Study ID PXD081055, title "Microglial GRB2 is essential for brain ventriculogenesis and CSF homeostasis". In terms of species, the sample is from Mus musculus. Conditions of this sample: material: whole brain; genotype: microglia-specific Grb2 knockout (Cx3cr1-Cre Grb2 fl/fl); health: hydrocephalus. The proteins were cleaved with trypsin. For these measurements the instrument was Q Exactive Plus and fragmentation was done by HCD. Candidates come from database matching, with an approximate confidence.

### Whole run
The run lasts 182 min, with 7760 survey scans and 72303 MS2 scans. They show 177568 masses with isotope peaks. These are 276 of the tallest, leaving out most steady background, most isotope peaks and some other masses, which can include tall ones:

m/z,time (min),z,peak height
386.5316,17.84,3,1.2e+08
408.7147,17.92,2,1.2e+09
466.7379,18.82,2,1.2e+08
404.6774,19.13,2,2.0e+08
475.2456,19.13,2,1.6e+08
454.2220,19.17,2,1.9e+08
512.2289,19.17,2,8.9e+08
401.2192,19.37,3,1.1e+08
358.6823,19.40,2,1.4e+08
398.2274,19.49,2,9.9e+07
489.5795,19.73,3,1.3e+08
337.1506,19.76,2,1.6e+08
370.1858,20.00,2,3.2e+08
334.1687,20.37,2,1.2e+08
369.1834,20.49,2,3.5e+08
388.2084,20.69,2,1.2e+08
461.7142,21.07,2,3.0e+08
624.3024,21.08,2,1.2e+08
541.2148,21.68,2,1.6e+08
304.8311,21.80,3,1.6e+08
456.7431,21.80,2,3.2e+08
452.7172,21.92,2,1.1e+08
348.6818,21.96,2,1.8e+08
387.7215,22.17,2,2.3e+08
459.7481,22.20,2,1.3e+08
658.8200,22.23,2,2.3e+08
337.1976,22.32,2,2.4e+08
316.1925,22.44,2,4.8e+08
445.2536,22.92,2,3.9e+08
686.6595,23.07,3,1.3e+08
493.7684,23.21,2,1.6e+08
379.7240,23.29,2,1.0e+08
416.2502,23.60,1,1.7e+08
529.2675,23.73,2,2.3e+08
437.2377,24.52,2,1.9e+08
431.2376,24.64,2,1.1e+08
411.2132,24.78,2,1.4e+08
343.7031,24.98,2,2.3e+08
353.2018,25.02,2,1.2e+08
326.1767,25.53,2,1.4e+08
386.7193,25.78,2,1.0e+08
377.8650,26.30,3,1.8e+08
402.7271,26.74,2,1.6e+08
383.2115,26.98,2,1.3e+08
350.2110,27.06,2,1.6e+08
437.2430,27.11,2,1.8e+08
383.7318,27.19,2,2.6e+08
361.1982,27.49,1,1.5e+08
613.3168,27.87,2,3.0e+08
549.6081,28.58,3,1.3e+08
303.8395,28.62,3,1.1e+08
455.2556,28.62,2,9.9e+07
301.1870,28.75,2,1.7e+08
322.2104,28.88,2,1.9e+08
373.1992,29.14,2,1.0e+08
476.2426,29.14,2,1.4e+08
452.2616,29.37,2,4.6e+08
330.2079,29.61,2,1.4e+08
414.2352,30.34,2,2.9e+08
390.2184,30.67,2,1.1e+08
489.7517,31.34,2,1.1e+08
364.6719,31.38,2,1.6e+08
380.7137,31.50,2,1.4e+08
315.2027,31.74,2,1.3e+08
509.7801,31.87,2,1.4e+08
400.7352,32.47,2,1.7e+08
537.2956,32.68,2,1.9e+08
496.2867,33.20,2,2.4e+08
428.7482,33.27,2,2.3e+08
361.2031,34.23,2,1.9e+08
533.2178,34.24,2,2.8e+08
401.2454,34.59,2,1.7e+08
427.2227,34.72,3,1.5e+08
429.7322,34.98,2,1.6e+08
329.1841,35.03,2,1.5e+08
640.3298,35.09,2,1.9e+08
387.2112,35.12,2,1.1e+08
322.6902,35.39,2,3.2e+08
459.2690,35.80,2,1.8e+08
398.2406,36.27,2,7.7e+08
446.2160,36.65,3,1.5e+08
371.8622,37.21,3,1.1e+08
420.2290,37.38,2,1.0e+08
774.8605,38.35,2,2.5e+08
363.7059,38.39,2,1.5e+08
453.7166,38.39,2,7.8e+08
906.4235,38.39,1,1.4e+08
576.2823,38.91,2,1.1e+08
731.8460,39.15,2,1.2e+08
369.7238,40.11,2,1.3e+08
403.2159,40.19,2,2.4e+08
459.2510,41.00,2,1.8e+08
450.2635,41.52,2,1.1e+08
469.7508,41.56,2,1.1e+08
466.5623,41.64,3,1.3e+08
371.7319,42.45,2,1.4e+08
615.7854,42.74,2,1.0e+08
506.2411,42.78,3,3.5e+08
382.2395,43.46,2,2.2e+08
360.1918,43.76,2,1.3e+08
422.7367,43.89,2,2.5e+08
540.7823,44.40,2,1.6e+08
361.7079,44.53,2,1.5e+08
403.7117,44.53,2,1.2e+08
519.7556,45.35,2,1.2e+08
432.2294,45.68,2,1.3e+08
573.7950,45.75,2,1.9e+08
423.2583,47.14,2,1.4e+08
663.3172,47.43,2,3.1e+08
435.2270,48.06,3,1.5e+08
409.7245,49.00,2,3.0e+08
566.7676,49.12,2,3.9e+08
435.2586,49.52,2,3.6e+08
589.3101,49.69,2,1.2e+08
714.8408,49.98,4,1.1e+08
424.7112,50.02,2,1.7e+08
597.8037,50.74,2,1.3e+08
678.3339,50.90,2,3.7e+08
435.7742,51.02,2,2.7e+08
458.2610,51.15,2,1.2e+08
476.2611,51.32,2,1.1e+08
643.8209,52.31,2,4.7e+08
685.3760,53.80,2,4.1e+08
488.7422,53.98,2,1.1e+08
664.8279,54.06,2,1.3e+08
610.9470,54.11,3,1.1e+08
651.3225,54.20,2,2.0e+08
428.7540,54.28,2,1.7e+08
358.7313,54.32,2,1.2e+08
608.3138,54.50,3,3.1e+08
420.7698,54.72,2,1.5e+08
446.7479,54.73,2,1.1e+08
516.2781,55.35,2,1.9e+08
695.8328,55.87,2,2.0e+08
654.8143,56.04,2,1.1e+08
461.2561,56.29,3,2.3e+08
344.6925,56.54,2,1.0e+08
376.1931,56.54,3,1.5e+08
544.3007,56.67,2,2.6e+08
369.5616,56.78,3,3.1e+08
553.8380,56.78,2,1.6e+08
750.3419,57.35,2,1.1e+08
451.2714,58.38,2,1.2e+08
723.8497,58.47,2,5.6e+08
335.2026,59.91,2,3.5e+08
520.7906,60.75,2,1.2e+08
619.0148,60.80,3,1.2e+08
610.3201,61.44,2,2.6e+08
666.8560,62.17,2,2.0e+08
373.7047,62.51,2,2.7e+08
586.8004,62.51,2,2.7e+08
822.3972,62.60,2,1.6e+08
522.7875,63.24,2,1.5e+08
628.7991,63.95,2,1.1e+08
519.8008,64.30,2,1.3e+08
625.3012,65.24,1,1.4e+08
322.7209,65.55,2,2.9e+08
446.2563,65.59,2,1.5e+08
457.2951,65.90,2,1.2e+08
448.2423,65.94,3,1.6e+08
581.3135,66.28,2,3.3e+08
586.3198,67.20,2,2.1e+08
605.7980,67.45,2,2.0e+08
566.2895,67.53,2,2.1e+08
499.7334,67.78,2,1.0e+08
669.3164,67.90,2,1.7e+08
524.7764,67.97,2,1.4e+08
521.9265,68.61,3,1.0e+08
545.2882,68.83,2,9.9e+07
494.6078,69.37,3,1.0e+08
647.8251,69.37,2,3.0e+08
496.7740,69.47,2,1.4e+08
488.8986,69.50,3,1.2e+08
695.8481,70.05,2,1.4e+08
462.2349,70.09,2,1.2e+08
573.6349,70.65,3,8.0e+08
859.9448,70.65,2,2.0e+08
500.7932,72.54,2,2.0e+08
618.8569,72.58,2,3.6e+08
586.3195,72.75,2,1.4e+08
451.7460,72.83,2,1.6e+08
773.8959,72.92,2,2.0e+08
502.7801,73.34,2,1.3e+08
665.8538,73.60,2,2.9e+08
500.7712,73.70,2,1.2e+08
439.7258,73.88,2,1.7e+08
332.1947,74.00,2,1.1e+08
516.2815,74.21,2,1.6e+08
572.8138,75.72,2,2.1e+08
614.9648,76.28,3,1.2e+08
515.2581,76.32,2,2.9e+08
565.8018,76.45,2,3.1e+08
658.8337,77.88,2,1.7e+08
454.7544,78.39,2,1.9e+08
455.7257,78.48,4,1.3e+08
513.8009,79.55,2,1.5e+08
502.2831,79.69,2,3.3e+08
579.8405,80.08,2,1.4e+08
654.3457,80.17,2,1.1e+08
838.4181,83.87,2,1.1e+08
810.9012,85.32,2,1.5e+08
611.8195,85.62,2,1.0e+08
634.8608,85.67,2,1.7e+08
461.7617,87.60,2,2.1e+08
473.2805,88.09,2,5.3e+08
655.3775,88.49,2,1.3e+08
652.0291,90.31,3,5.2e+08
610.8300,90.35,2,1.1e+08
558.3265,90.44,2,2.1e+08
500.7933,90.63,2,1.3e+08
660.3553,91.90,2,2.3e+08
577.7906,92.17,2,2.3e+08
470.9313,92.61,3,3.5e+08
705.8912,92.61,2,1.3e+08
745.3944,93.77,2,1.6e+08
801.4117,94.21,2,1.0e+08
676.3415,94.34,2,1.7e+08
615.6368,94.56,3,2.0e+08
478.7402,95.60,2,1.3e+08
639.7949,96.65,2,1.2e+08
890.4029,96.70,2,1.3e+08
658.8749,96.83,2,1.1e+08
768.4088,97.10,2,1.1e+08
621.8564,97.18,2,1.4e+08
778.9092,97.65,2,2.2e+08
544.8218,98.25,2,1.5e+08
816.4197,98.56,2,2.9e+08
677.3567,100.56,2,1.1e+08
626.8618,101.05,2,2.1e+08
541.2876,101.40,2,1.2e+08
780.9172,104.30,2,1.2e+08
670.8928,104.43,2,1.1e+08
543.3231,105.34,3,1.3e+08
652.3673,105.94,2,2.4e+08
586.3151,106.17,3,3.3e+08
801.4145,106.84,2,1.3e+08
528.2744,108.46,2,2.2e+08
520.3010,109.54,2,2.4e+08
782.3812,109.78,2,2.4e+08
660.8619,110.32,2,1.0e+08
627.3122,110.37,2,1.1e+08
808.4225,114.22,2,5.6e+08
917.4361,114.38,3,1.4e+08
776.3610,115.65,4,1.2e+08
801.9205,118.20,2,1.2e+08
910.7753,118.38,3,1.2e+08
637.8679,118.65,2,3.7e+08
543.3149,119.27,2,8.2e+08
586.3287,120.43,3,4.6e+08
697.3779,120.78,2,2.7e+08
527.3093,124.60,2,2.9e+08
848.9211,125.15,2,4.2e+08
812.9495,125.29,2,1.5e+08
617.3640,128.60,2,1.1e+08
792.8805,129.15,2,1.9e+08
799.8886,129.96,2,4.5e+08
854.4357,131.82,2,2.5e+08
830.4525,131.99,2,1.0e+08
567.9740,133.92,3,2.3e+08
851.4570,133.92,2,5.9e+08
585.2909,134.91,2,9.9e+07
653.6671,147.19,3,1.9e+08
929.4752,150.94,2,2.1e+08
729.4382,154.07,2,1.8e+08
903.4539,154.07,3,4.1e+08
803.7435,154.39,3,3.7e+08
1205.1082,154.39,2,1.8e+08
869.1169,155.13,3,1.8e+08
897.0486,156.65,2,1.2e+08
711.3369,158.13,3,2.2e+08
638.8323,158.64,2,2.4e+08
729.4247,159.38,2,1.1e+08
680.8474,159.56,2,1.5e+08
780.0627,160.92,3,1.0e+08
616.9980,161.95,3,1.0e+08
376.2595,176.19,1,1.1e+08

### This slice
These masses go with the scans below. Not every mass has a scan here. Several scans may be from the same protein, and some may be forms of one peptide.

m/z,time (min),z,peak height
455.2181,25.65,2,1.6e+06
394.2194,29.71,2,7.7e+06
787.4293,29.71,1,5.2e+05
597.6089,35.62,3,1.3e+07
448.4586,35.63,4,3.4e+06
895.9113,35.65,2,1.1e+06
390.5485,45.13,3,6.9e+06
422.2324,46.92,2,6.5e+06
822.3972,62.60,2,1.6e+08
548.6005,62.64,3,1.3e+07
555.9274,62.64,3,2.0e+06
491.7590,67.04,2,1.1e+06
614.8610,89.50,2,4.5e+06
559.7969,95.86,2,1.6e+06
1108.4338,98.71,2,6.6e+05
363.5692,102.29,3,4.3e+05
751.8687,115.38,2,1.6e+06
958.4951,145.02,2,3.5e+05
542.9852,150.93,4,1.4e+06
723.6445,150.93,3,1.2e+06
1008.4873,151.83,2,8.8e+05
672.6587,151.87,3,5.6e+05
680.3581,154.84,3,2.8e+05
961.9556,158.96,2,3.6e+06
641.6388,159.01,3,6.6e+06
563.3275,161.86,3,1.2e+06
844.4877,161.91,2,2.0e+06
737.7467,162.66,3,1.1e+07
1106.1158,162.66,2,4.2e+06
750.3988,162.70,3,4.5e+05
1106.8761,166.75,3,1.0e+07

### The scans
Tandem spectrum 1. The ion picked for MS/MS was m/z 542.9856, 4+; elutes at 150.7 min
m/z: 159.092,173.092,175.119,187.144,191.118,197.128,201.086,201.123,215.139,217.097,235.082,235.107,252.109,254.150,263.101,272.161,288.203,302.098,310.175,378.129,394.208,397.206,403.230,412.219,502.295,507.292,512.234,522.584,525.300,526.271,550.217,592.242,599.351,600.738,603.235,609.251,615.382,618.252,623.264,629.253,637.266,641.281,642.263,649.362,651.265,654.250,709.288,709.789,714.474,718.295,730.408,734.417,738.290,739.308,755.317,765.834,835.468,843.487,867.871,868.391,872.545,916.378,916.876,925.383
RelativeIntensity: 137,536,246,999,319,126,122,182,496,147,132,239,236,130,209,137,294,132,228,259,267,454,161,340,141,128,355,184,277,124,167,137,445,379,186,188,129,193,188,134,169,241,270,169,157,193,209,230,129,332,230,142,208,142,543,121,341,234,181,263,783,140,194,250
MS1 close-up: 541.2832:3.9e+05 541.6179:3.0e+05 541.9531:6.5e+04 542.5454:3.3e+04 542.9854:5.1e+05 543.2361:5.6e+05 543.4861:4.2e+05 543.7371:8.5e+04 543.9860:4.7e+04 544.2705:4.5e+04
Fragment assignments:
y6 755.317
b2 173.092
y3 397.206
y4 512.234
y12++ 718.295
internal-FDD 378.129
y16++ 925.383
y5 641.281
y12-NH3++ 709.789
y2 310.175
y12-H2O++ 709.288
y6-NH3 738.290
y16-NH3++ 916.876
y10++ 618.252
y10-H2O++ 609.251
y5-H2O 623.264
b6-H2O 603.235
y15++ 867.871
b5 550.217
y16-H2O++ 916.378
internal-DDA 302.098
y13-H2O++ 765.834
Interpretation: TAFDDAIAELDTLNEDSYK and a calcium ion in place of two protons (+37.947 Da), position not fixed by the fragments
Confidence in the match: probable, 90%
Source protein: 14-3-3 protein gamma (Ywhag, P61982)

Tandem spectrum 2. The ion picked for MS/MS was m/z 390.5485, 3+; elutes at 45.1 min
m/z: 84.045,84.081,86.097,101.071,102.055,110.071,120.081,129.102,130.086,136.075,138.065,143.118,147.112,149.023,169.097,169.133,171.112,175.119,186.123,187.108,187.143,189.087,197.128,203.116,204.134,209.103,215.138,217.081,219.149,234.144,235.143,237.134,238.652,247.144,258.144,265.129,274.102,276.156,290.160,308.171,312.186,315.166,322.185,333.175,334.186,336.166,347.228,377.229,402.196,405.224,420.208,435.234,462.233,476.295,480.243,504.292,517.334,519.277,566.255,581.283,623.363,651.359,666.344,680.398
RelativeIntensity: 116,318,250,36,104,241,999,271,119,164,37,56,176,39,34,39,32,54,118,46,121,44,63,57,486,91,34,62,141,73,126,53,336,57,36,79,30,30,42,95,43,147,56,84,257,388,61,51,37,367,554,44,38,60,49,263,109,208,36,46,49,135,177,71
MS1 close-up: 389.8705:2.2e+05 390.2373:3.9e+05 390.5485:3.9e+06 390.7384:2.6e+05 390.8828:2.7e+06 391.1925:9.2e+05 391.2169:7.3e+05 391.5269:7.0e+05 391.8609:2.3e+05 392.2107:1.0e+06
Fragment assignments:
imm(F) 120.081
y4 420.208
y2 204.134
b4 405.224
imm(K-NH3) 84.081
y1-H2O 129.102
b5 504.292
b3 334.186
imm(H) 110.071
y5 519.277
y6 666.344
y1 147.112
y3-H2O 315.166
internal-VF-CO 219.149
b6 651.359
y1-NH3 130.086
y2-H2O 186.123
imm(E-H2O) 84.045
imm(E) 102.055
internal-VHA 308.171
internal-HA 209.103
y3 333.175
b2 197.128
internal-SE 217.081
a5 476.295
b4++ 203.116
internal-VF 247.144
internal-AV-CO 143.118
internal-VH 237.134
a4 377.229
a6 623.363
y2-NH3 187.108
internal-SE-CO 189.087
a2 169.133
y4-H2O 402.196
internal-AV 171.112
internal-SEG 274.102
Interpretation: PVHAVFVSEGK
Confidence in the match: confident, 99%
Source protein: Coronin-1A (Coro1a, O89053)

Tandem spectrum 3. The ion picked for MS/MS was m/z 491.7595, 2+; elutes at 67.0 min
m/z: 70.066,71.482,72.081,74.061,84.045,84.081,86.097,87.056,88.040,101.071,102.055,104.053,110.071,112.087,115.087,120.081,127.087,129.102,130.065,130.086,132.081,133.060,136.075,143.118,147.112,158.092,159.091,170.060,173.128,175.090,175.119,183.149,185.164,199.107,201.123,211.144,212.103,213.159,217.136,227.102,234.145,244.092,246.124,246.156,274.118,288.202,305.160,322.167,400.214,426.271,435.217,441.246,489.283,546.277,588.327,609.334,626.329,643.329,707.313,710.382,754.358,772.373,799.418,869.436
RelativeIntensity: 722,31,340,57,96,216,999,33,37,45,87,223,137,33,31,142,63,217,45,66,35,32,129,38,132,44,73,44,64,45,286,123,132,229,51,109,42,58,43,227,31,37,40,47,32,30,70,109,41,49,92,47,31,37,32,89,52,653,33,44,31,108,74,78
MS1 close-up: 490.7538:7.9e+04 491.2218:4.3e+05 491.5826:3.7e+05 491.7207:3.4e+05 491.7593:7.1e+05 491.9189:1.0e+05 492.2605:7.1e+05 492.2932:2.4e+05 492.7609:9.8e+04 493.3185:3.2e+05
Fragment assignments:
imm(L/I) 86.097
imm(P) 70.066
y5 643.329
y1 175.119
internal-PE-CO 199.107
internal-PE 227.102
a2 183.149
b2 211.144
y5++ 322.167
y6 772.373
imm(E-H2O) 84.045
y7++ 435.217
imm(E) 102.055
imm(W) 159.091
y2 246.156
y1-NH3 158.092
internal-PN 212.103
y4 546.277
imm(R-NH3) 112.087
imm(N) 87.056
y6-H2O 754.358
Interpretation: LPEPNWAR
Confidence in the match: confident, 99%
Source protein: Geranylgeranyl transferase type-2 subunit alpha (Rabggta, Q9JHK4)

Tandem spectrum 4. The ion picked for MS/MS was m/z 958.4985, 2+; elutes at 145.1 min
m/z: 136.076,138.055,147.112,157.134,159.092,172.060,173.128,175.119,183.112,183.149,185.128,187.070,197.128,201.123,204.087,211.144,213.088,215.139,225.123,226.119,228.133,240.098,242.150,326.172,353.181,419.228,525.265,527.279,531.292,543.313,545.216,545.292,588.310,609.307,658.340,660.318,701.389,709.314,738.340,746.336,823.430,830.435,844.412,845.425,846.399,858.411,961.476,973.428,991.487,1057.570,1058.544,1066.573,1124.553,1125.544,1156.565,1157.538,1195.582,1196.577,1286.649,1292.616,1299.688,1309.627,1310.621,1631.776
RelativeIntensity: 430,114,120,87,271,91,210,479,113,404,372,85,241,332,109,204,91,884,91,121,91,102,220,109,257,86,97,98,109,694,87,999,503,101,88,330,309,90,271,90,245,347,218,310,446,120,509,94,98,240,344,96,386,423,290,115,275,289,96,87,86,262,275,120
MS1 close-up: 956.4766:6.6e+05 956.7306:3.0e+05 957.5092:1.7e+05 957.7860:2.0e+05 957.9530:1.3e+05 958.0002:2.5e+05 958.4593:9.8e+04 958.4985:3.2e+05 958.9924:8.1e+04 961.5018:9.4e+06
Fragment assignments:
imm(Y) 136.076
y14-NH3++ 830.435
b6 738.340
b3 353.181
y7 823.430
y1 147.112
b2 240.098
y4 525.265
Interpretation: [Gln->pyro-Glu]-QQLQQELELLNAYQSK
Confidence in the match: probable, 90%
Source protein: Isoform 2 of Serine/threonine-protein kinase TAO2 (Taok2, Q6ZQ29-2) (or a close relative)

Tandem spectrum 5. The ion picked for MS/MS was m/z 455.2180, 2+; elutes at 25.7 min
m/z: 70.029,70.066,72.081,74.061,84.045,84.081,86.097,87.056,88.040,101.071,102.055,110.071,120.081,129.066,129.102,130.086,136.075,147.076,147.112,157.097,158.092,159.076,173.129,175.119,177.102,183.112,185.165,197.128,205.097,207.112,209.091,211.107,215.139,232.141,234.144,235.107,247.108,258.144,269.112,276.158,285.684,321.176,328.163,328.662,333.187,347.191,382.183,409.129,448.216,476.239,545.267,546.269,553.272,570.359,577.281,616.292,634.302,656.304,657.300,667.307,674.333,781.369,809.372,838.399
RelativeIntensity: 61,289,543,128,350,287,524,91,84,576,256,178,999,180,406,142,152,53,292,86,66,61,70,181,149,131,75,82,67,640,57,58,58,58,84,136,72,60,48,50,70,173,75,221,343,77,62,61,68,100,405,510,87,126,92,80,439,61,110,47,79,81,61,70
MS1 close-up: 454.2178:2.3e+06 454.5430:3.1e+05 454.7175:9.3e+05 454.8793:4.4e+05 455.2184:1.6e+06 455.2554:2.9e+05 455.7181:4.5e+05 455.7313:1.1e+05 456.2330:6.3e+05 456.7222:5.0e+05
Fragment assignments:
imm(F) 120.081
a2 101.071
y6 634.302
y1-H2O 129.102
imm(E-H2O) 84.045
y1 147.112
imm(K-NH3) 84.081
imm(E) 102.055
b2 129.066
y1-NH3 130.086
imm(T) 74.061
y5 577.281
y7 781.369
y6-H2O 616.292
y3 347.191
y8 838.399
y7-H2O++ 382.183
y2-H2O 258.144
y2 276.158
Interpretation: AGFGTEAEK
Confidence in the match: confident, 99%
Source protein: Isoform 2 of Serine/threonine-protein kinase TAO2 (Taok2, Q6ZQ29-2) (or a close relative)

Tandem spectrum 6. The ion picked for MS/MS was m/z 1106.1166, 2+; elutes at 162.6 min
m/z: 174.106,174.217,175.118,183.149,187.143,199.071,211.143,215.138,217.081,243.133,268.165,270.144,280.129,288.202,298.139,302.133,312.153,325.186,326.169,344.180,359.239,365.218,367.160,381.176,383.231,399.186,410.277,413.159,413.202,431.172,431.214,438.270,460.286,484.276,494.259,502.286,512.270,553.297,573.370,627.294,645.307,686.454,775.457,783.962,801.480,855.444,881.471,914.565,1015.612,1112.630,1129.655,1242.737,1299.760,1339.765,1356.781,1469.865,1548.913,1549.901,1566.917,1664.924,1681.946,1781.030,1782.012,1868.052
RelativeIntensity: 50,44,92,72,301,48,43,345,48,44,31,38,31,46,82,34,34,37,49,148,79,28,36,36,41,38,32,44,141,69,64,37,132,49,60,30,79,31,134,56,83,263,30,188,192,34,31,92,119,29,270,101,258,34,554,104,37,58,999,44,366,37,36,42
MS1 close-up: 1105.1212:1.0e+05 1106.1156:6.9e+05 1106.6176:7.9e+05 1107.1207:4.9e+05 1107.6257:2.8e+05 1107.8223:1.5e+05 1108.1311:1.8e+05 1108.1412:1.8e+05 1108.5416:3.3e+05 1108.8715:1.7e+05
Fragment assignments:
y15 1566.917
y13 1356.781
y16 1681.946
b2 215.138
a2 187.143
y10 1129.655
y6 686.454
y12 1299.760
y7 801.480
y15++ 783.962
b3 344.180
b4-H2O 413.202
y5 573.370
y4 460.286
y9 1015.612
y14 1469.865
y11 1242.737
y8 914.565
y1 175.118
b6 645.307
y3 359.239
b5-H2O 512.270
internal-PL-CO 183.149
internal-ESVD 431.172
b4 431.214
y15-NH3 1549.901
b6-H2O 627.294
b3-H2O 326.169
internal-ES-H2O 199.071
internal-ES 217.081
y2 288.202
y16-NH3 1664.924
internal-LE 243.133
internal-PL 211.143
y18 1868.052
internal-SVDP 399.186
y15-H2O 1548.913
internal-PLGG 325.186
internal-PLGGL 438.270
internal-VDP 312.153
y13-NH3 1339.765
b8 855.444
internal-SVD 302.133
internal-PLG 268.165
y10-NH3 1112.630
Interpretation: TLESVDPLGGLNTIDILTAIR
Confidence in the match: confident, 99%
Source protein: Dynamin-1-like protein (Dnm1l, Q8K1M6)

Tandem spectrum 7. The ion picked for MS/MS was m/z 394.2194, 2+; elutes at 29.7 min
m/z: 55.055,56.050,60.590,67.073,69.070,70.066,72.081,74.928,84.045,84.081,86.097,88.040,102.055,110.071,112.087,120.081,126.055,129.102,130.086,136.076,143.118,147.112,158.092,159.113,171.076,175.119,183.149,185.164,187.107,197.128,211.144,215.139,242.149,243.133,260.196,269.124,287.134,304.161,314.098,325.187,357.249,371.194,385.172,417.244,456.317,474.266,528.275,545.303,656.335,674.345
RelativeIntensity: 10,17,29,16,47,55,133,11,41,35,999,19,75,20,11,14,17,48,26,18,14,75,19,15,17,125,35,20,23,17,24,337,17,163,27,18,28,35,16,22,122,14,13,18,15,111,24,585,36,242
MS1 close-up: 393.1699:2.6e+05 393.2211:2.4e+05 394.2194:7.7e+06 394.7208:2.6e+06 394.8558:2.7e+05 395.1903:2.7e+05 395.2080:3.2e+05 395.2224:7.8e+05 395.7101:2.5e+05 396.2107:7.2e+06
Fragment assignments:
imm(L/I) 86.097
y5 545.303
a2 215.139
y6 674.345
b2 243.133
y1 175.119
y4 474.266
imm(E) 102.055
imm(E-H2O) 84.045
y6-H2O 656.335
y2 304.161
y2-NH3 287.134
y5-NH3 528.275
y1-NH3 158.092
y3 417.244
internal-AGI 242.149
b4 371.194
imm(R-NH3) 112.087
Interpretation: IEAGIER
Confidence in the match: confident, 99%
Source protein: Guanine nucleotide-binding protein G(I)/G(S)/G(O) subunit gamma-7 (Gng7, Q61016)

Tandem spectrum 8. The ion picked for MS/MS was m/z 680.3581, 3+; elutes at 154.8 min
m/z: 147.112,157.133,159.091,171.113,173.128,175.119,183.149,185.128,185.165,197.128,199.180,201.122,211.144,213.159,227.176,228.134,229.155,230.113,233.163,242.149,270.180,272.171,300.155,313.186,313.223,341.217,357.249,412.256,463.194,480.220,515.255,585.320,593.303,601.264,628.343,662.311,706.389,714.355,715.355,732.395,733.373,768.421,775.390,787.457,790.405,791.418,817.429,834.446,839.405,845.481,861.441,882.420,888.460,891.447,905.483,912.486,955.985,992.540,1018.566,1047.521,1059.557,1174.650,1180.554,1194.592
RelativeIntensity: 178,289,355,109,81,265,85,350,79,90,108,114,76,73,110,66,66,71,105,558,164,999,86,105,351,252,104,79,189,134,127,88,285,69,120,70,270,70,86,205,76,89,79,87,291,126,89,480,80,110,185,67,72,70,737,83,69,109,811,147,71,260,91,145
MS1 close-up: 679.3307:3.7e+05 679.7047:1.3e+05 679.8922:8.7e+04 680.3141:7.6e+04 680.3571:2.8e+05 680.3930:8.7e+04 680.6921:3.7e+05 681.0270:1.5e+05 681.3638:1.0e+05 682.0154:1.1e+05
Fragment assignments:
imm(W) 159.091
y7 790.405
b6 732.395
y8 861.441
y1 147.112
y9 1047.521
y10 1194.592
y9-H2O++ 515.255
b7 845.481
b8 992.540
y3 357.249
b5 585.320
y16++ 955.985
Interpretation: KEDLVFIFWAPENAPLK with a sodium ion in place of a proton (+21.982 Da) (unlocalised)
Confidence in the match: probable, 90%
Source protein: Cofilin-1 (Cfl1, P18760)

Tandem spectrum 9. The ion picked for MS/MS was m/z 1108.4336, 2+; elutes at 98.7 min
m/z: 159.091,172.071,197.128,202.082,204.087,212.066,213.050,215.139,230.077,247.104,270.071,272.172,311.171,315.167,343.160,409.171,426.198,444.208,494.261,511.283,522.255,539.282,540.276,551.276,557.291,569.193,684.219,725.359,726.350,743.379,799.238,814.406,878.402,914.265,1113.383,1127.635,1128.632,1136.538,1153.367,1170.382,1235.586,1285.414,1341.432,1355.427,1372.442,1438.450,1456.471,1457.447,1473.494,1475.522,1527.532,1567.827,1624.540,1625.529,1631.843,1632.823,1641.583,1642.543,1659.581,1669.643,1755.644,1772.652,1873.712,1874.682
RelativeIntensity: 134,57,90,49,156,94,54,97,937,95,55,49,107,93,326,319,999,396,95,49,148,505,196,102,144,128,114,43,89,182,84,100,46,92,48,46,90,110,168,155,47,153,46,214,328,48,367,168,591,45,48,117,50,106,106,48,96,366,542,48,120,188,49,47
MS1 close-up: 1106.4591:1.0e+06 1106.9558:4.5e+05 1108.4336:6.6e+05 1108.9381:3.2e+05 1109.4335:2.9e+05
Fragment assignments:
b4-H2O 426.198
b2 230.077
y14 1473.494
y15 1659.581
b5-H2O 539.282
b4 444.208
y14-NH3 1456.471
y15-NH3 1642.543
y13 1372.442
b3 343.160
y13-NH3 1355.427
y16 1772.652
b6 743.379
y11-NH3 1153.367
y11 1170.382
y12 1285.414
b5 557.291
imm(W) 159.091
y16-NH3 1755.644
y7 684.219
internal-LT 215.139
y15-H2O 1641.583
y2 247.104
b2-H2O 212.066
a3 315.167
y9 914.265
internal-LT-H2O 197.128
b6-NH3 726.350
y8 799.238
internal-GN 172.071
b2-NH3 213.050
y17 1873.712
a2 202.082
b14 1669.643
b6-H2O 725.359
Interpretation: DNLTLWTSDQQDDDGGEGNN and a sodium ion in place of a proton (+21.982 Da), position not fixed by the fragments
Confidence in the match: probable, 90%
Source protein: 14-3-3 protein gamma (Ywhag, P61982)

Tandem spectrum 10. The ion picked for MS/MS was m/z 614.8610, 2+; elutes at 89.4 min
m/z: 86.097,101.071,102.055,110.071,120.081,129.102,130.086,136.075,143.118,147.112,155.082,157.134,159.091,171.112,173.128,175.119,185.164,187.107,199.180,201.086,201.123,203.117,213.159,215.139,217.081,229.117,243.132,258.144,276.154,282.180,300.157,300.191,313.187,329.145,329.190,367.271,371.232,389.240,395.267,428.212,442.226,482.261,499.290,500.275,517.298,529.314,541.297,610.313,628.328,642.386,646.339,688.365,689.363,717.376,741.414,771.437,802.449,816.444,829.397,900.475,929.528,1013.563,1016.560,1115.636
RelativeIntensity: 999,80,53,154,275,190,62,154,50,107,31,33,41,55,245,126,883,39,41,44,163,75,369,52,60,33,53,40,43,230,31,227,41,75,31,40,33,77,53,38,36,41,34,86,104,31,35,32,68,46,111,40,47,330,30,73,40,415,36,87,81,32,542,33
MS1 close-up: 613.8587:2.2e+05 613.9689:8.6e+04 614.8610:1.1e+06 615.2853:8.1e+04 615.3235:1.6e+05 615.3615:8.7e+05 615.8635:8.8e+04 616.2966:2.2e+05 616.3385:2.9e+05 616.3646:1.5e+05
Fragment assignments:
imm(L/I) 86.097
a2 185.164
y9 1016.560
y7 816.444
b2 213.159
y6 717.376
internal-SI-CO 173.128
b3-H2O 282.180
b3 300.191
y1-H2O 129.102
internal-SI 201.123
y5 646.339
y1 147.112
y4 517.298
y4-NH3 500.275
y8 929.528
imm(Q) 101.071
y3 389.240
internal-AEQ 329.145
y5-H2O 628.328
y1-NH3 130.086
internal-VA 171.112
b4-H2O 395.267
imm(E) 102.055
internal-LE 243.132
internal-LE-CO 215.139
internal-VA-CO 143.118
internal-AE 201.086
y2 276.154
y2-H2O 258.144
internal-VS 187.107
internal-VAEQ 428.212
internal-AEQL 442.226
y4-H2O 499.290
y3-H2O 371.232
y10 1115.636
internal-VAE 300.157
Interpretation: LVSIVAEQLEK
Confidence in the match: confident, 99%
Source protein: UDP-N-acetylglucosamine--peptide N-acetylglucosaminyltransferase 110 kDa subunit (Ogt, Q8CGY8)

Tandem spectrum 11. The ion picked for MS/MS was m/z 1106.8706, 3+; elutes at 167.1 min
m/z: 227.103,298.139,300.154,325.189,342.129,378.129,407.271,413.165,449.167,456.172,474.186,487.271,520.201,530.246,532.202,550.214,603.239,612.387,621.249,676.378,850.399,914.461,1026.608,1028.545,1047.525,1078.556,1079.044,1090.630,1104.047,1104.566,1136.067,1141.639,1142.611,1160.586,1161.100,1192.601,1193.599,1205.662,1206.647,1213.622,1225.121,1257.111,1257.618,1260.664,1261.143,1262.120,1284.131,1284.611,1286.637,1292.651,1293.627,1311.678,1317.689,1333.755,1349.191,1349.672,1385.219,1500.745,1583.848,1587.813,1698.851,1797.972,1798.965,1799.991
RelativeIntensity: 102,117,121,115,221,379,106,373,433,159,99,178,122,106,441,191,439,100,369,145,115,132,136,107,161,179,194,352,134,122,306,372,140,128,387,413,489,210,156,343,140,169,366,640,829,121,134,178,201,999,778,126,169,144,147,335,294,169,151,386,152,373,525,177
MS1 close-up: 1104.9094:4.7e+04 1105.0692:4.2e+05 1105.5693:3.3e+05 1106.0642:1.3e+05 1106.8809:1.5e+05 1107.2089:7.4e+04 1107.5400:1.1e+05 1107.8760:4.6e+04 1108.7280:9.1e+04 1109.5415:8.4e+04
Fragment assignments:
y22++ 1292.651
b5-H2O 532.202
b6-H2O 603.239
internal-AFDD 449.167
y20++ 1192.601
internal-FDD 378.129
b6 621.249
y21++ M+1 1257.618
y9 1090.630
y19++ 1136.067
y10 1205.662
b5 550.214
y18++ 1078.556
y21++ 1257.111
y14 1698.851
y13 1583.848
y23++ 1349.191
y5 676.378
y11 1333.755
y21-CH4SO++ 1225.121
y22-NH3++ 1284.131
y15++ 914.461
internal-DAI 300.154
y5-CH4SO 612.387
Interpretation: TAFDDAIAELDTLNEDSYKDSTLIM[Oxidation]QLLR picked at isotope +1
Confidence in the match: likely, 80%
Source protein: 14-3-3 protein gamma (Ywhag, P61982), if the peptide is right

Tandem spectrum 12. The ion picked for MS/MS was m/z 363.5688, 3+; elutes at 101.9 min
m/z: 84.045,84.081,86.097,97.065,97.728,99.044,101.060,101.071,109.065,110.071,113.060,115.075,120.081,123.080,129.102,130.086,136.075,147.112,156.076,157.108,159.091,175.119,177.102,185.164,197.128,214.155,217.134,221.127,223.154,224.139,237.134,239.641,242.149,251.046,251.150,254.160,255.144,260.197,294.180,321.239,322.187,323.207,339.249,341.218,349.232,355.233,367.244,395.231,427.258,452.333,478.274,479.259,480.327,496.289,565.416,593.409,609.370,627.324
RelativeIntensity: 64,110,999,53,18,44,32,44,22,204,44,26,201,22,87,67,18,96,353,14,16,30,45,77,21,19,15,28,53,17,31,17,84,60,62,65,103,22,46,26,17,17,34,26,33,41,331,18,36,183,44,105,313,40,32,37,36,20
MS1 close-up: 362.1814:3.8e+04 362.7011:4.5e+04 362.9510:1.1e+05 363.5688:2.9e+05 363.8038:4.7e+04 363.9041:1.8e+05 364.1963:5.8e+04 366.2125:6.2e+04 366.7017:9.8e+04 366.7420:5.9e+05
Fragment assignments:
imm(L/I) 86.097
y1 156.076
b3 367.244
b4 480.327
imm(H) 110.071
a4 452.333
y4-NH3 479.259
y2 255.144
internal-LQ 242.149
b2 254.160
imm(Q-NH3) 84.045
imm(Q) 101.071
y4-H2O 478.274
internal-ILQ 355.233
y4 496.289
b5 593.409
y5 609.370
a3 339.249
b3-H2O 349.232
a5 565.416
b2-NH3 237.134
b3-H2O++ 175.119
internal-QLV 341.218
internal-LQ-CO 214.155
Interpretation: RPLILQLVH
Confidence in the match: confident, 99%
Source protein: Dynamin-1-like protein (Dnm1l, Q8K1M6)

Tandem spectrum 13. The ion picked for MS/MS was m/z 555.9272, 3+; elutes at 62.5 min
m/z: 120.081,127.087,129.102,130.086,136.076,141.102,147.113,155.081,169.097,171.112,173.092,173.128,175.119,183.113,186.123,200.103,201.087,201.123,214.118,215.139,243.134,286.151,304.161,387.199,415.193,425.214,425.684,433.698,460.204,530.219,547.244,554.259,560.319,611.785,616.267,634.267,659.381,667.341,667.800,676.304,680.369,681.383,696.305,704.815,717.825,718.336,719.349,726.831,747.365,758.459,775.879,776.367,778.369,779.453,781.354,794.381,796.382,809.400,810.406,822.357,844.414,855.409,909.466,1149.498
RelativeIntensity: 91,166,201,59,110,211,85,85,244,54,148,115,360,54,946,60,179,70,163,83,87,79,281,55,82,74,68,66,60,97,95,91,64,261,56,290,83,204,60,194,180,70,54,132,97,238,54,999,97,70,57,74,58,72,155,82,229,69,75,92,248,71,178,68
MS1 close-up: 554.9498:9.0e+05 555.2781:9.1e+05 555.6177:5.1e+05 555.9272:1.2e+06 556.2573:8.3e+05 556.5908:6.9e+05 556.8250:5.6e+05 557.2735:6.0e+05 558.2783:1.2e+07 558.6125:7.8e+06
Fragment assignments:
y12++ 726.831
a2 186.123
y1 175.119
y2 304.161
y7 844.414
y11++ 676.304
b2 214.118
internal-VT-CO 173.128
y6 747.365
y4-NH3 530.219
y12-H2O++ 717.825
y4 547.244
b7 822.357
y3-H2O 415.193
y2-H2O 286.151
y13++ 776.367
internal-VT 201.123
y11-NH3++ 667.800
y5-H2O 616.267
internal-VT-H2O 183.113
Interpretation: NVTELNEPLSNEER plus a sodium ion in place of a proton (+21.982 Da), site not determined
Confidence in the match: probable, 90%
Source protein: 14-3-3 protein gamma (Ywhag, P61982)

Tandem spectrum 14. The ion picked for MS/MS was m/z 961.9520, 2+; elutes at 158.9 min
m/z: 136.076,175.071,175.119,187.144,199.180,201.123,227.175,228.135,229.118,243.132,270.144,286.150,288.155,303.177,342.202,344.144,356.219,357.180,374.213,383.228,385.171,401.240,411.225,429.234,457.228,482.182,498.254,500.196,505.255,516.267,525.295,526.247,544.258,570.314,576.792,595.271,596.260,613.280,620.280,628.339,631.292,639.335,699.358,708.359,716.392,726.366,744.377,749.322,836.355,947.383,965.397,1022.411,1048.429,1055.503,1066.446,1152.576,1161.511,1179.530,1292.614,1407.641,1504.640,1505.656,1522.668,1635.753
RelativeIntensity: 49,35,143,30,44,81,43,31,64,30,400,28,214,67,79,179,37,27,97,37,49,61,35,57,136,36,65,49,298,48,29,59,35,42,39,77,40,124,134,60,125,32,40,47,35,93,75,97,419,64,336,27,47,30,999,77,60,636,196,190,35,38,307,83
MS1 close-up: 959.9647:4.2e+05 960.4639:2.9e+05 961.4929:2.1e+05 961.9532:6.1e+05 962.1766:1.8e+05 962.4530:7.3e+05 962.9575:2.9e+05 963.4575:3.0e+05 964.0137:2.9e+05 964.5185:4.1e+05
Fragment assignments:
y9 1066.446
y10 1179.530
y7 836.355
b3-H2O 270.144
y8 965.397
y13 1522.668
y4 505.255
b3 288.155
y11 1292.614
y12 1407.641
internal-LDD 344.144
y1 175.119
internal-LLDD 457.228
y5 620.280
b6 631.292
b6-H2O 613.280
y6 749.322
y3 374.213
b7-H2O 726.366
y14 1635.753
internal-SL 201.123
internal-LLD 342.202
b7 744.377
y2 303.177
b5-H2O 498.254
internal-LD 229.118
y8-H2O 947.383
b4 401.240
y10-H2O 1161.511
internal-SLLD 429.234
b5 516.267
y9-H2O 1048.429
internal-LL-CO 199.180
internal-LL 227.175
b4-H2O 383.228
b2 175.071
y2-NH3 286.150
Interpretation: SSLLDDLLTESEDMAQR
Confidence in the match: confident, 99%
Source protein: Dynamin-1-like protein (Dnm1l, Q8K1M6)

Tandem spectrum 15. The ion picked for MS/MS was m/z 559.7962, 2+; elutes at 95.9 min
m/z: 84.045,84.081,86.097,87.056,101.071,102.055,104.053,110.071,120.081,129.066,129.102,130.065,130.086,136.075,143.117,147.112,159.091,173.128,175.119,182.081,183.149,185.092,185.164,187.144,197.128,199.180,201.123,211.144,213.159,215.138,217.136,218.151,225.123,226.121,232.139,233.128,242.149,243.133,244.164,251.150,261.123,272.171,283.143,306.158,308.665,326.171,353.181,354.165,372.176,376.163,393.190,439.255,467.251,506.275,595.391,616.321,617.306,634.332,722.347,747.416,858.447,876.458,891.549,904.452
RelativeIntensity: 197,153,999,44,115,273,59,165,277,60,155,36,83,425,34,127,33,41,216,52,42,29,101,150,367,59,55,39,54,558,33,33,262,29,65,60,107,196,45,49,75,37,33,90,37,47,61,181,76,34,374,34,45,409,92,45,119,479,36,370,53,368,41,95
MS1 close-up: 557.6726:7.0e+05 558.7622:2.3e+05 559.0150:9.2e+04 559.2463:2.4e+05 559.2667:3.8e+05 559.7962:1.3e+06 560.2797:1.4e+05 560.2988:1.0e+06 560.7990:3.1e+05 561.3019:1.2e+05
Fragment assignments:
imm(L/I) 86.097
a2 215.138
y5 634.332
y4 506.275
y3 393.190
y6 747.416
y7 876.458
a1 102.055
b2-H2O 225.123
y1 175.119
imm(E-H2O) 84.045
b2 243.133
b3-H2O 354.165
y5-NH3 617.306
imm(Q) 101.071
internal-LQ 242.149
y2 306.158
b3 372.176
imm(M) 104.053
internal-IS 201.123
y7-H2O 858.447
b4-H2O 467.251
y5-H2O 616.321
internal-IS-CO 173.128
y5-H2O++ 308.665
y3-NH3 376.163
Interpretation: ELELQISMR
Confidence in the match: confident, 99%
Source protein: Protein RUFY3 (Rufy3, Q9D394)

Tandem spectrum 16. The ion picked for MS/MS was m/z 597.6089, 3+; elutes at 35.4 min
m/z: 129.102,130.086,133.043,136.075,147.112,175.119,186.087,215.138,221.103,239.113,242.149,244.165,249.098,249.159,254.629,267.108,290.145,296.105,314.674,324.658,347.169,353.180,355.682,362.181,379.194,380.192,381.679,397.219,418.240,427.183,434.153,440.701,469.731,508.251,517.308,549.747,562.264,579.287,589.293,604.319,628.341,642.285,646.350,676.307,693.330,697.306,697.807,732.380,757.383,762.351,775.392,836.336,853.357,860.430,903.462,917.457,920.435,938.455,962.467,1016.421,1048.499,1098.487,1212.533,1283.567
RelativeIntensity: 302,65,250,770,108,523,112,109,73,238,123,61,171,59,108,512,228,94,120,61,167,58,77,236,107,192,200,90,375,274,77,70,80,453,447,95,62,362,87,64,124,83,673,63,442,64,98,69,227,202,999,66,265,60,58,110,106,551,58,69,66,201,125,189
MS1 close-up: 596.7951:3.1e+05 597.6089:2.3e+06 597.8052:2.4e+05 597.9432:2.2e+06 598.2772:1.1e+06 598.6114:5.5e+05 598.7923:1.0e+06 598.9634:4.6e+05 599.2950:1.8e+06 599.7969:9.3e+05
Fragment assignments:
y6 775.392
imm(Y) 136.075
y5 646.350
y7 938.455
y1 175.119
b2 267.108
b4 508.251
y4 517.308
b6 693.330
y3 418.240
b5 579.287
b7++ 427.183
b7 853.357
imm(C(cam)) 133.043
a2 239.113
b3-H2O 362.181
y2 290.145
y6-H2O 757.383
y8 1098.487
b3 380.192
y10 1283.567
b2-H2O 249.098
b6++ 347.169
y9 1212.533
y5-H2O 628.341
internal-LQ 242.149
y5-H2O++ 314.674
internal-AN 186.087
b4++ 254.629
y6-H2O++ 379.194
y11-NH3++ 697.807
y8++ 549.747
y10++ 642.285
y7++ 469.731
b8 1016.421
b7-NH3 836.336
y11-H2O++ 697.306
b6-NH3 676.307
b5-NH3 562.264
Interpretation: HELQANC[Carbamidomethyl]YEEVKDR
Confidence in the match: confident, 99%
Source protein: Cofilin-1 (Cfl1, P18760)

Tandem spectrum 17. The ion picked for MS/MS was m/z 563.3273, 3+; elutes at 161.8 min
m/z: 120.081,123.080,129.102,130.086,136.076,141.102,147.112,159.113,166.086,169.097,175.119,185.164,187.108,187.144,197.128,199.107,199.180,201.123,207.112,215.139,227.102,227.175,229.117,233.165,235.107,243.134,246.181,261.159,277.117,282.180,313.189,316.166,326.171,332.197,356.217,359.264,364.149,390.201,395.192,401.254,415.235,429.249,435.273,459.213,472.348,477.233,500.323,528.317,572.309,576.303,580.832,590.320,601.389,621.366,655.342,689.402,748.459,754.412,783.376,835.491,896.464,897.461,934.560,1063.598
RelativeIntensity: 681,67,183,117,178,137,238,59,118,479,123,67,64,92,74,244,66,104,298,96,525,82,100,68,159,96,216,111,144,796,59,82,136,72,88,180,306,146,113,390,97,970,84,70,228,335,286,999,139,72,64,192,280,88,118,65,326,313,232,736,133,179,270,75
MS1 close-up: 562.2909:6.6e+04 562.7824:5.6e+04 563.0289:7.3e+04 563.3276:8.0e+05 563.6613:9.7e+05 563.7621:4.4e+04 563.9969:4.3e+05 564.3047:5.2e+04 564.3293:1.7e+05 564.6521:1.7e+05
Fragment assignments:
b5 528.317
b4 429.249
b3 282.180
y7 835.491
imm(F) 120.081
internal-PE 227.102
b2 169.097
a4 401.254
internal-SFEL 477.233
y6 748.459
b7 754.412
internal-SFE 364.149
internal-SF-CO 207.112
a5 500.323
y5 601.389
y8 934.560
internal-PE-CO 199.107
y1 147.112
y4 472.348
y2 246.181
y1-H2O 129.102
y3 359.264
internal-SF 235.107
internal-FEL 390.201
internal-FE 277.117
a2 141.102
internal-VPE 326.171
y1-NH3 130.086
internal-LF 261.159
internal-EV-CO 201.123
internal-EV 229.117
internal-EL-CO 215.139
internal-EL 243.134
internal-ELL 356.217
internal-LL 227.175
y9 1063.598
internal-VP 197.128
internal-ALF 332.197
internal-LF-CO 233.165
internal-LL-CO 199.180
y10++ 580.832
internal-VS 187.108
internal-VS-CO 159.113
Interpretation: PALFVPEVSFELLVK
Confidence in the match: confident, 99%
Source protein: Dynamin-1-like protein (Dnm1l, Q8K1M6)

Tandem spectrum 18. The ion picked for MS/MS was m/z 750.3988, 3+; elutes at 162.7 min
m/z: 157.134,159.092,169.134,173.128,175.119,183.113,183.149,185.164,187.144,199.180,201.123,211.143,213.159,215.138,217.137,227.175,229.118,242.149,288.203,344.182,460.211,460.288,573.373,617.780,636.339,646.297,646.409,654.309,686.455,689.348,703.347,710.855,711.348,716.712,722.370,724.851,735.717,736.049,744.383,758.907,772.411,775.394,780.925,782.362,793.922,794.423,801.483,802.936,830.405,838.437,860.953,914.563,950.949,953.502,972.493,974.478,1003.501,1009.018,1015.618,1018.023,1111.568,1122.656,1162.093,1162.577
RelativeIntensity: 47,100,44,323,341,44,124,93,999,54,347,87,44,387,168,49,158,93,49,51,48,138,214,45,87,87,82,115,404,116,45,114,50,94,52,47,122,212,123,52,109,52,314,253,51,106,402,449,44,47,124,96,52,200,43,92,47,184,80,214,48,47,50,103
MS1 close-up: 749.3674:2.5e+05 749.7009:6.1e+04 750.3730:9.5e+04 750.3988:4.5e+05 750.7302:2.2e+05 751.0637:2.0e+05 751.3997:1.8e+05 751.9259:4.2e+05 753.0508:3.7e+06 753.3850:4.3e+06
Relative to scan 6, the neutral mass is about 37.96 Da heavier. The peaks in common include scan 6's y1, y2, y4, y5, y6, y7, y8 and y9.
Fragment assignments:
a2 187.144
y6 686.455
y7 801.483
b2 215.138
internal-ID-CO 201.123
y1 175.119
y19++ 1018.023
y5 573.373
y18++ 953.502
y19-H2O++ 1009.018
internal-ID 229.118
y4 460.288
internal-PL-CO 183.149
parent-H2O+++ 744.383
y8 914.563
y20+++ 716.712
internal-PL 211.143
y9 1015.618
internal-IL-CO 199.180
b3 344.182
y2 288.203
internal-IL 227.175
Interpretation: TLESVDPLGGLNTIDILTAIR, carrying a potassium ion in place of a proton (+37.956 Da) at an undetermined site
Confidence in the match: probable, 90%
Source protein: Dynamin-1-like protein (Dnm1l, Q8K1M6)

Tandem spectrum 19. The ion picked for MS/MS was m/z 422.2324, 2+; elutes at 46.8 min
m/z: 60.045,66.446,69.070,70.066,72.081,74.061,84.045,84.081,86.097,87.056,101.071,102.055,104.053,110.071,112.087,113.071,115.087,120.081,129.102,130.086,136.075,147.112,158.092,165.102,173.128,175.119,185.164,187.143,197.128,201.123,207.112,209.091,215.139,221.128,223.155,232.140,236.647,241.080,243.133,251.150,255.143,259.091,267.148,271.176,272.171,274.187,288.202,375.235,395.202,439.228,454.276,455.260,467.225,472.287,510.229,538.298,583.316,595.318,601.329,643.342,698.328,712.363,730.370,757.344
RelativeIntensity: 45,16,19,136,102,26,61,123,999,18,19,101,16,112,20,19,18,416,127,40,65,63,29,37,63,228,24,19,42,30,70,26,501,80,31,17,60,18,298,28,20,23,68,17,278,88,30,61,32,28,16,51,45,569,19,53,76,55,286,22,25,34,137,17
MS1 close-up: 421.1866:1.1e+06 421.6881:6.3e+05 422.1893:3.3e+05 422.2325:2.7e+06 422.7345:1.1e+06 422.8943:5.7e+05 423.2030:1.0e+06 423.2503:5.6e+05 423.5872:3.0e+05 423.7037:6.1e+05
Fragment assignments:
imm(L/I) 86.097
y4 472.287
a2 215.139
b2 243.133
y5 601.329
y1 175.119
y6 730.370
imm(P) 70.066
imm(E) 102.055
y5-H2O 583.316
internal-SL-CO 173.128
y3 375.235
imm(E-H2O) 84.045
y4++ 236.647
y4-NH3 455.260
imm(S) 60.045
y6-H2O 712.363
internal-SL 201.123
y2 288.202
y1-NH3 158.092
internal-EE 259.091
imm(R-NH3) 112.087
internal-EE-H2O 241.080
y2-NH3 271.176
y4-H2O 454.276
Interpretation: LEEPSLR
Confidence in the match: confident, 99%
Source protein: Dynamin-1-like protein (Dnm1l, Q8K1M6)

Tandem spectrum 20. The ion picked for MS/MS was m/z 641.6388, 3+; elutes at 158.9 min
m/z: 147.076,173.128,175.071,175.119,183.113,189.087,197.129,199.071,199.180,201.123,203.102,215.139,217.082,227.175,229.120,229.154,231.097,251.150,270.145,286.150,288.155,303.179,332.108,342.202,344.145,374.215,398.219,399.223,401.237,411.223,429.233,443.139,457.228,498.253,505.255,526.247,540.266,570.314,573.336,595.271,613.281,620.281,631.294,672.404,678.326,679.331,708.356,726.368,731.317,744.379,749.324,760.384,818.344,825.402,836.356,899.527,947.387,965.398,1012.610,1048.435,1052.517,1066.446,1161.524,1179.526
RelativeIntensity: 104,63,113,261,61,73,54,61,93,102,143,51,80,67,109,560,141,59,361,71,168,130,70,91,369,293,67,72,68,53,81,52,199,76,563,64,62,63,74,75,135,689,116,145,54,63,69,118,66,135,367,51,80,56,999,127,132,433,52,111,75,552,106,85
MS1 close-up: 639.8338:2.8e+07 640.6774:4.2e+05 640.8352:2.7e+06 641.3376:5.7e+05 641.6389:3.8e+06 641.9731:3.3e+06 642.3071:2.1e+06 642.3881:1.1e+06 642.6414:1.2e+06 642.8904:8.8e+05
Same neutral mass as scan 14, at another charge and at about the same time. Recurring here: scan 14's y3, y4, y5, y6, y7, y8, y9 and y10.
Fragment assignments:
y7 836.356
y5 620.281
y4 505.255
y9 1066.446
y8 965.398
internal-LDD 344.145
y6 749.324
b3-H2O 270.145
y3 374.215
y1 175.119
internal-LLDD 457.228
b3 288.155
internal-TE-CO 203.102
internal-TE 231.097
b7 744.379
b6-H2O 613.281
y8-H2O 947.387
y2 303.179
b7-H2O 726.368
b6 631.294
b2 175.071
y9-H2O 1048.435
internal-LD 229.120
y10-H2O 1161.524
a2 147.076
internal-LL-CO 199.180
internal-LLD 342.202
y10 1179.526
internal-SLLD 429.233
internal-ES 217.082
y7-H2O 818.344
b5-H2O 498.253
internal-ES-CO 189.087
y2-NH3 286.150
internal-SED 332.108
b4 401.237
internal-LL 227.175
y6-H2O 731.317
internal-ES-H2O 199.071
internal-LT-H2O 197.129
internal-LT 215.139
Interpretation: SSLLDDLLTESEDMAQR
Confidence in the match: confident, 99%
Source protein: Dynamin-1-like protein (Dnm1l, Q8K1M6)
Looks chimeric with: ISALNIVGDLLR [z=2] - b2 201.123, y5 573.336, y6 672.404, y8 899.527, y9 1012.610

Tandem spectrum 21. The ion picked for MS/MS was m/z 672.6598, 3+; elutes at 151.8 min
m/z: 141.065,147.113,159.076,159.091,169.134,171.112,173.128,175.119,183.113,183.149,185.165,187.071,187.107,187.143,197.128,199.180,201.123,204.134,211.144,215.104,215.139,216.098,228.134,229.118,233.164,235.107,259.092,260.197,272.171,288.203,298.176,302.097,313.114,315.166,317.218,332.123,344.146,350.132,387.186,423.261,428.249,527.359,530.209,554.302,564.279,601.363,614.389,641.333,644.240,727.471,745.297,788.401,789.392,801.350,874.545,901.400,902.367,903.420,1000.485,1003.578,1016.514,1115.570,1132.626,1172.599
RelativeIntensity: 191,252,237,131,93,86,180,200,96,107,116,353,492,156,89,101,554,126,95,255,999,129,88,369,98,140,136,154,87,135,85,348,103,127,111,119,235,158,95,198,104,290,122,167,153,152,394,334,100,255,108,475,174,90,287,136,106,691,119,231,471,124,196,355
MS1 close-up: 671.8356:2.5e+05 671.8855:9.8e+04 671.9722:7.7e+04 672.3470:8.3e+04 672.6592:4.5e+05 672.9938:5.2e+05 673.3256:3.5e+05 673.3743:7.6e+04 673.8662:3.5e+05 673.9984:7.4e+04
Fragment assignments:
y7 903.420
y6 788.401
y8 1016.514
y10 1172.599
b2 187.071
b3 302.097
y5 641.333
y1 147.113
a2 159.076
internal-DLD 344.146
y3 423.261
y4 554.302
internal-DFS 350.132
y2 260.197
b9 901.400
internal-SQV 315.166
y9 1115.570
b5 530.209
internal-DFS-H2O 332.123
b7 745.297
Interpretation: GEDLDSQVGVIDFSMYLK
Confidence in the match: confident, 99%
Source protein: Protein RUFY3 (Rufy3, Q9D394) (or a close relative)

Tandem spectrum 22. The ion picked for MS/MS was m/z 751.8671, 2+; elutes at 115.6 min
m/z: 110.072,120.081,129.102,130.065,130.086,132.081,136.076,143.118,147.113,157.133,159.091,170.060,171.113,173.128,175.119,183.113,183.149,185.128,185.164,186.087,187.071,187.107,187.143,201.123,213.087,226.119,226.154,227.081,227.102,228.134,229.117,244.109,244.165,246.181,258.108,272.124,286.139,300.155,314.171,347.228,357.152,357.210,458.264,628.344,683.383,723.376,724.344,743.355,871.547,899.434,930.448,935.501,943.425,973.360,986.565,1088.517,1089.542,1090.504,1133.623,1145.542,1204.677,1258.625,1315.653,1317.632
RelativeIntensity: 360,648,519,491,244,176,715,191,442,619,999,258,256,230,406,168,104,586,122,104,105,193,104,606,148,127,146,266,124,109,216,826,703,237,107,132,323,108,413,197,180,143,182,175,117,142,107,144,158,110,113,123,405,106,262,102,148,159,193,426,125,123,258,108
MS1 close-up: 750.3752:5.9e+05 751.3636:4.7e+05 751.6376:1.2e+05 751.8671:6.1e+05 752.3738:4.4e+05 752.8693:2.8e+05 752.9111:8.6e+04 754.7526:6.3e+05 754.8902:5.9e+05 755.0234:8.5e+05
Fragment assignments:
imm(F) 120.081
a2 157.133
b2 185.128
b3 314.171
y9 943.425
imm(H) 110.072
y3 357.152
y10 1090.504
parent-NH3++ 743.355
Interpretation: ALEVFPEFAAAHSN
Confidence in the match: likely, 65%
Not ruled out: DAARDPSMQSSLPK (unlikely, 15%)
Source protein: UDP-N-acetylglucosamine--peptide N-acetylglucosaminyltransferase 110 kDa subunit (Ogt, Q8CGY8), if the peptide is right

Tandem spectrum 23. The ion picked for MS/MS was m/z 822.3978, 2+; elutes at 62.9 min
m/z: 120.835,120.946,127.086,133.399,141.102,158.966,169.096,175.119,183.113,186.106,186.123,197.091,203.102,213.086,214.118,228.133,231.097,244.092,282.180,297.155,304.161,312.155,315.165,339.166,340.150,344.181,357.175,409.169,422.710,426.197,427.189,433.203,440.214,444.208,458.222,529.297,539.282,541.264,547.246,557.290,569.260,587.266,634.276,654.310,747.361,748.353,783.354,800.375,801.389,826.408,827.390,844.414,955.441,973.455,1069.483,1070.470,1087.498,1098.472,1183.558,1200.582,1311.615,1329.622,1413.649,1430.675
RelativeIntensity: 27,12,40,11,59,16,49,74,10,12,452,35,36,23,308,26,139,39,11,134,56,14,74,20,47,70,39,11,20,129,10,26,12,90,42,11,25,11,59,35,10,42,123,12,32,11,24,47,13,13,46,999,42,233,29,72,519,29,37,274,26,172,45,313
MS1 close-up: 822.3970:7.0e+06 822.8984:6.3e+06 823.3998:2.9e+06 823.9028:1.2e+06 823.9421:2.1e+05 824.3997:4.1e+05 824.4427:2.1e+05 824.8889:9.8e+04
Compared with scan 13, the neutral mass is about 21.98 Da lighter. Recurring here: scan 13's b2, y1, y2, y4, y6 and y7. Shifted by that mass: that scan's b7 to 800.375.
Fragment assignments:
y7 844.414
y9 1087.498
a2 186.123
y12 1430.675
b2 214.118
y10 1200.582
y8 973.455
y11 1329.622
internal-TE 231.097
b3-H2O 297.155
b4-H2O 426.197
y5 634.276
b4 444.208
y1 175.119
b3 315.165
y9-NH3 1070.470
internal-TEL 344.181
y4 547.246
y2 304.161
b7 800.375
y7-NH3 827.390
y12-NH3 1413.649
internal-TELN 458.222
y8-H2O 955.441
internal-ELN 357.175
internal-NE 244.092
y10-NH3 1183.558
internal-TE-CO 203.102
b2-NH3 197.091
b5 557.290
y6 747.361
y9-H2O 1069.483
internal-LN 228.133
y11-H2O 1311.615
y3 433.203
b5-H2O 539.282
b7-NH3 783.354
internal-TE-H2O 213.086
y7++ 422.710
internal-ELN-H2O 339.166
y7-H2O 826.408
b6-NH3 654.310
a5 529.297
internal-PLSNE 541.264
Interpretation: NVTELNEPLSNEER
Confidence in the match: confident, 99%
Source protein: 14-3-3 protein gamma (Ywhag, P61982)

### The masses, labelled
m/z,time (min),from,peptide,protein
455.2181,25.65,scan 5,AGFGTEAEK,Taok2 (or a close relative)
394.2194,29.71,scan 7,IEAGIER,Gng7
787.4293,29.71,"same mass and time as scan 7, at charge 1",IEAGIER,Gng7
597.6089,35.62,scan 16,HELQANC[Carbamidomethyl]YEEVKDR,Cfl1
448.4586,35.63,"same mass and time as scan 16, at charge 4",HELQANC[Carbamidomethyl]YEEVKDR,Cfl1
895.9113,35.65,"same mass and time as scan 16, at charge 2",HELQANC[Carbamidomethyl]YEEVKDR,Cfl1
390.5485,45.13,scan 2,PVHAVFVSEGK,Coro1a
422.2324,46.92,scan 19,LEEPSLR,Dnm1l
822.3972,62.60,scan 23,NVTELNEPLSNEER,Ywhag
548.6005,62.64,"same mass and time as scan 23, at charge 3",NVTELNEPLSNEER,Ywhag
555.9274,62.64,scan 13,"NVTELNEPLSNEER and a sodium ion in place of a proton (+21.982 Da), position not fixed by the fragments",Ywhag
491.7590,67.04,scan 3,LPEPNWAR,Rabggta
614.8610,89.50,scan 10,LVSIVAEQLEK,Ogt
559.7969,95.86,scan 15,ELELQISMR,Rufy3
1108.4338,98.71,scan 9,"DNLTLWTSDQQDDDGGEGNN, carrying a sodium ion in place of a proton (+21.982 Da) at an undetermined site",Ywhag
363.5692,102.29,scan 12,RPLILQLVH,Dnm1l
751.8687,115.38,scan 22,ALEVFPEFAAAHSN (uncertain),"Ogt, if the peptide is right"
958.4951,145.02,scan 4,[Gln->pyro-Glu]-QQLQQELELLNAYQSK,Taok2 (or a close relative)
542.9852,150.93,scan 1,"TAFDDAIAELDTLNEDSYK plus a calcium ion in place of two protons (+37.947 Da), site not determined",Ywhag
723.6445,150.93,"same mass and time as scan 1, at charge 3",TAFDDAIAELDTLNEDSYK with a calcium ion in place of two protons (+37.947 Da); the site is not settled,Ywhag
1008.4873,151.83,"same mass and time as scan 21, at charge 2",GEDLDSQVGVIDFSMYLK,Rufy3 (or a close relative)
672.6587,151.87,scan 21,GEDLDSQVGVIDFSMYLK,Rufy3 (or a close relative)
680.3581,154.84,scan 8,KEDLVFIFWAPENAPLK with a sodium ion in place of a proton (+21.982 Da) (unlocalised),Cfl1
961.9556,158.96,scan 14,SSLLDDLLTESEDMAQR,Dnm1l
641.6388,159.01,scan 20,SSLLDDLLTESEDMAQR,Dnm1l
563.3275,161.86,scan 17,PALFVPEVSFELLVK,Dnm1l
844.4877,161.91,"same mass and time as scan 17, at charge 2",PALFVPEVSFELLVK,Dnm1l
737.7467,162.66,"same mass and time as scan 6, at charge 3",TLESVDPLGGLNTIDILTAIR,Dnm1l
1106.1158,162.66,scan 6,TLESVDPLGGLNTIDILTAIR,Dnm1l
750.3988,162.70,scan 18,TLESVDPLGGLNTIDILTAIR with a potassium ion in place of a proton (+37.956 Da) (unlocalised),Dnm1l
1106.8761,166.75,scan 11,TAFDDAIAELDTLNEDSYKDSTLIM[Oxidation]QLLR picked at isotope +1 (uncertain),"Ywhag, if the peptide is right"

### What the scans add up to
- Scans 1, 9, 13 and 23: 3 peptides of 14-3-3 protein gamma (Ywhag, P61982). These scans cover residues 29-42, 199-217 and 228-247 of its 247 residues. Scan 11 may belong here too.
- Scans 4 and 5: 2 peptides of Isoform 2 of Serine/threonine-protein kinase TAO2 (Taok2, Q6ZQ29-2). These scans cover residues 540-548 and 838-853 of its 1055 residues. Each could also come from a close relative.
- Scans 6, 12, 14, 17, 18, 19 and 20: 5 peptides of Dynamin-1-like protein (Dnm1l, Q8K1M6). These scans cover residues 61-69, 377-397, 404-418, 424-430 and 693-709 of its 736 residues.
- Scans 8 and 16: 2 peptides of Cofilin-1 (Cfl1, P18760). These scans cover residues 96-112 and 133-146 of its 166 residues.
- Scans 15 and 21: 2 peptides of Protein RUFY3 (Rufy3, Q9D394). These scans cover residues 226-243 and 362-370 of its 469 residues. 1 of the peptides could also come from a close relative.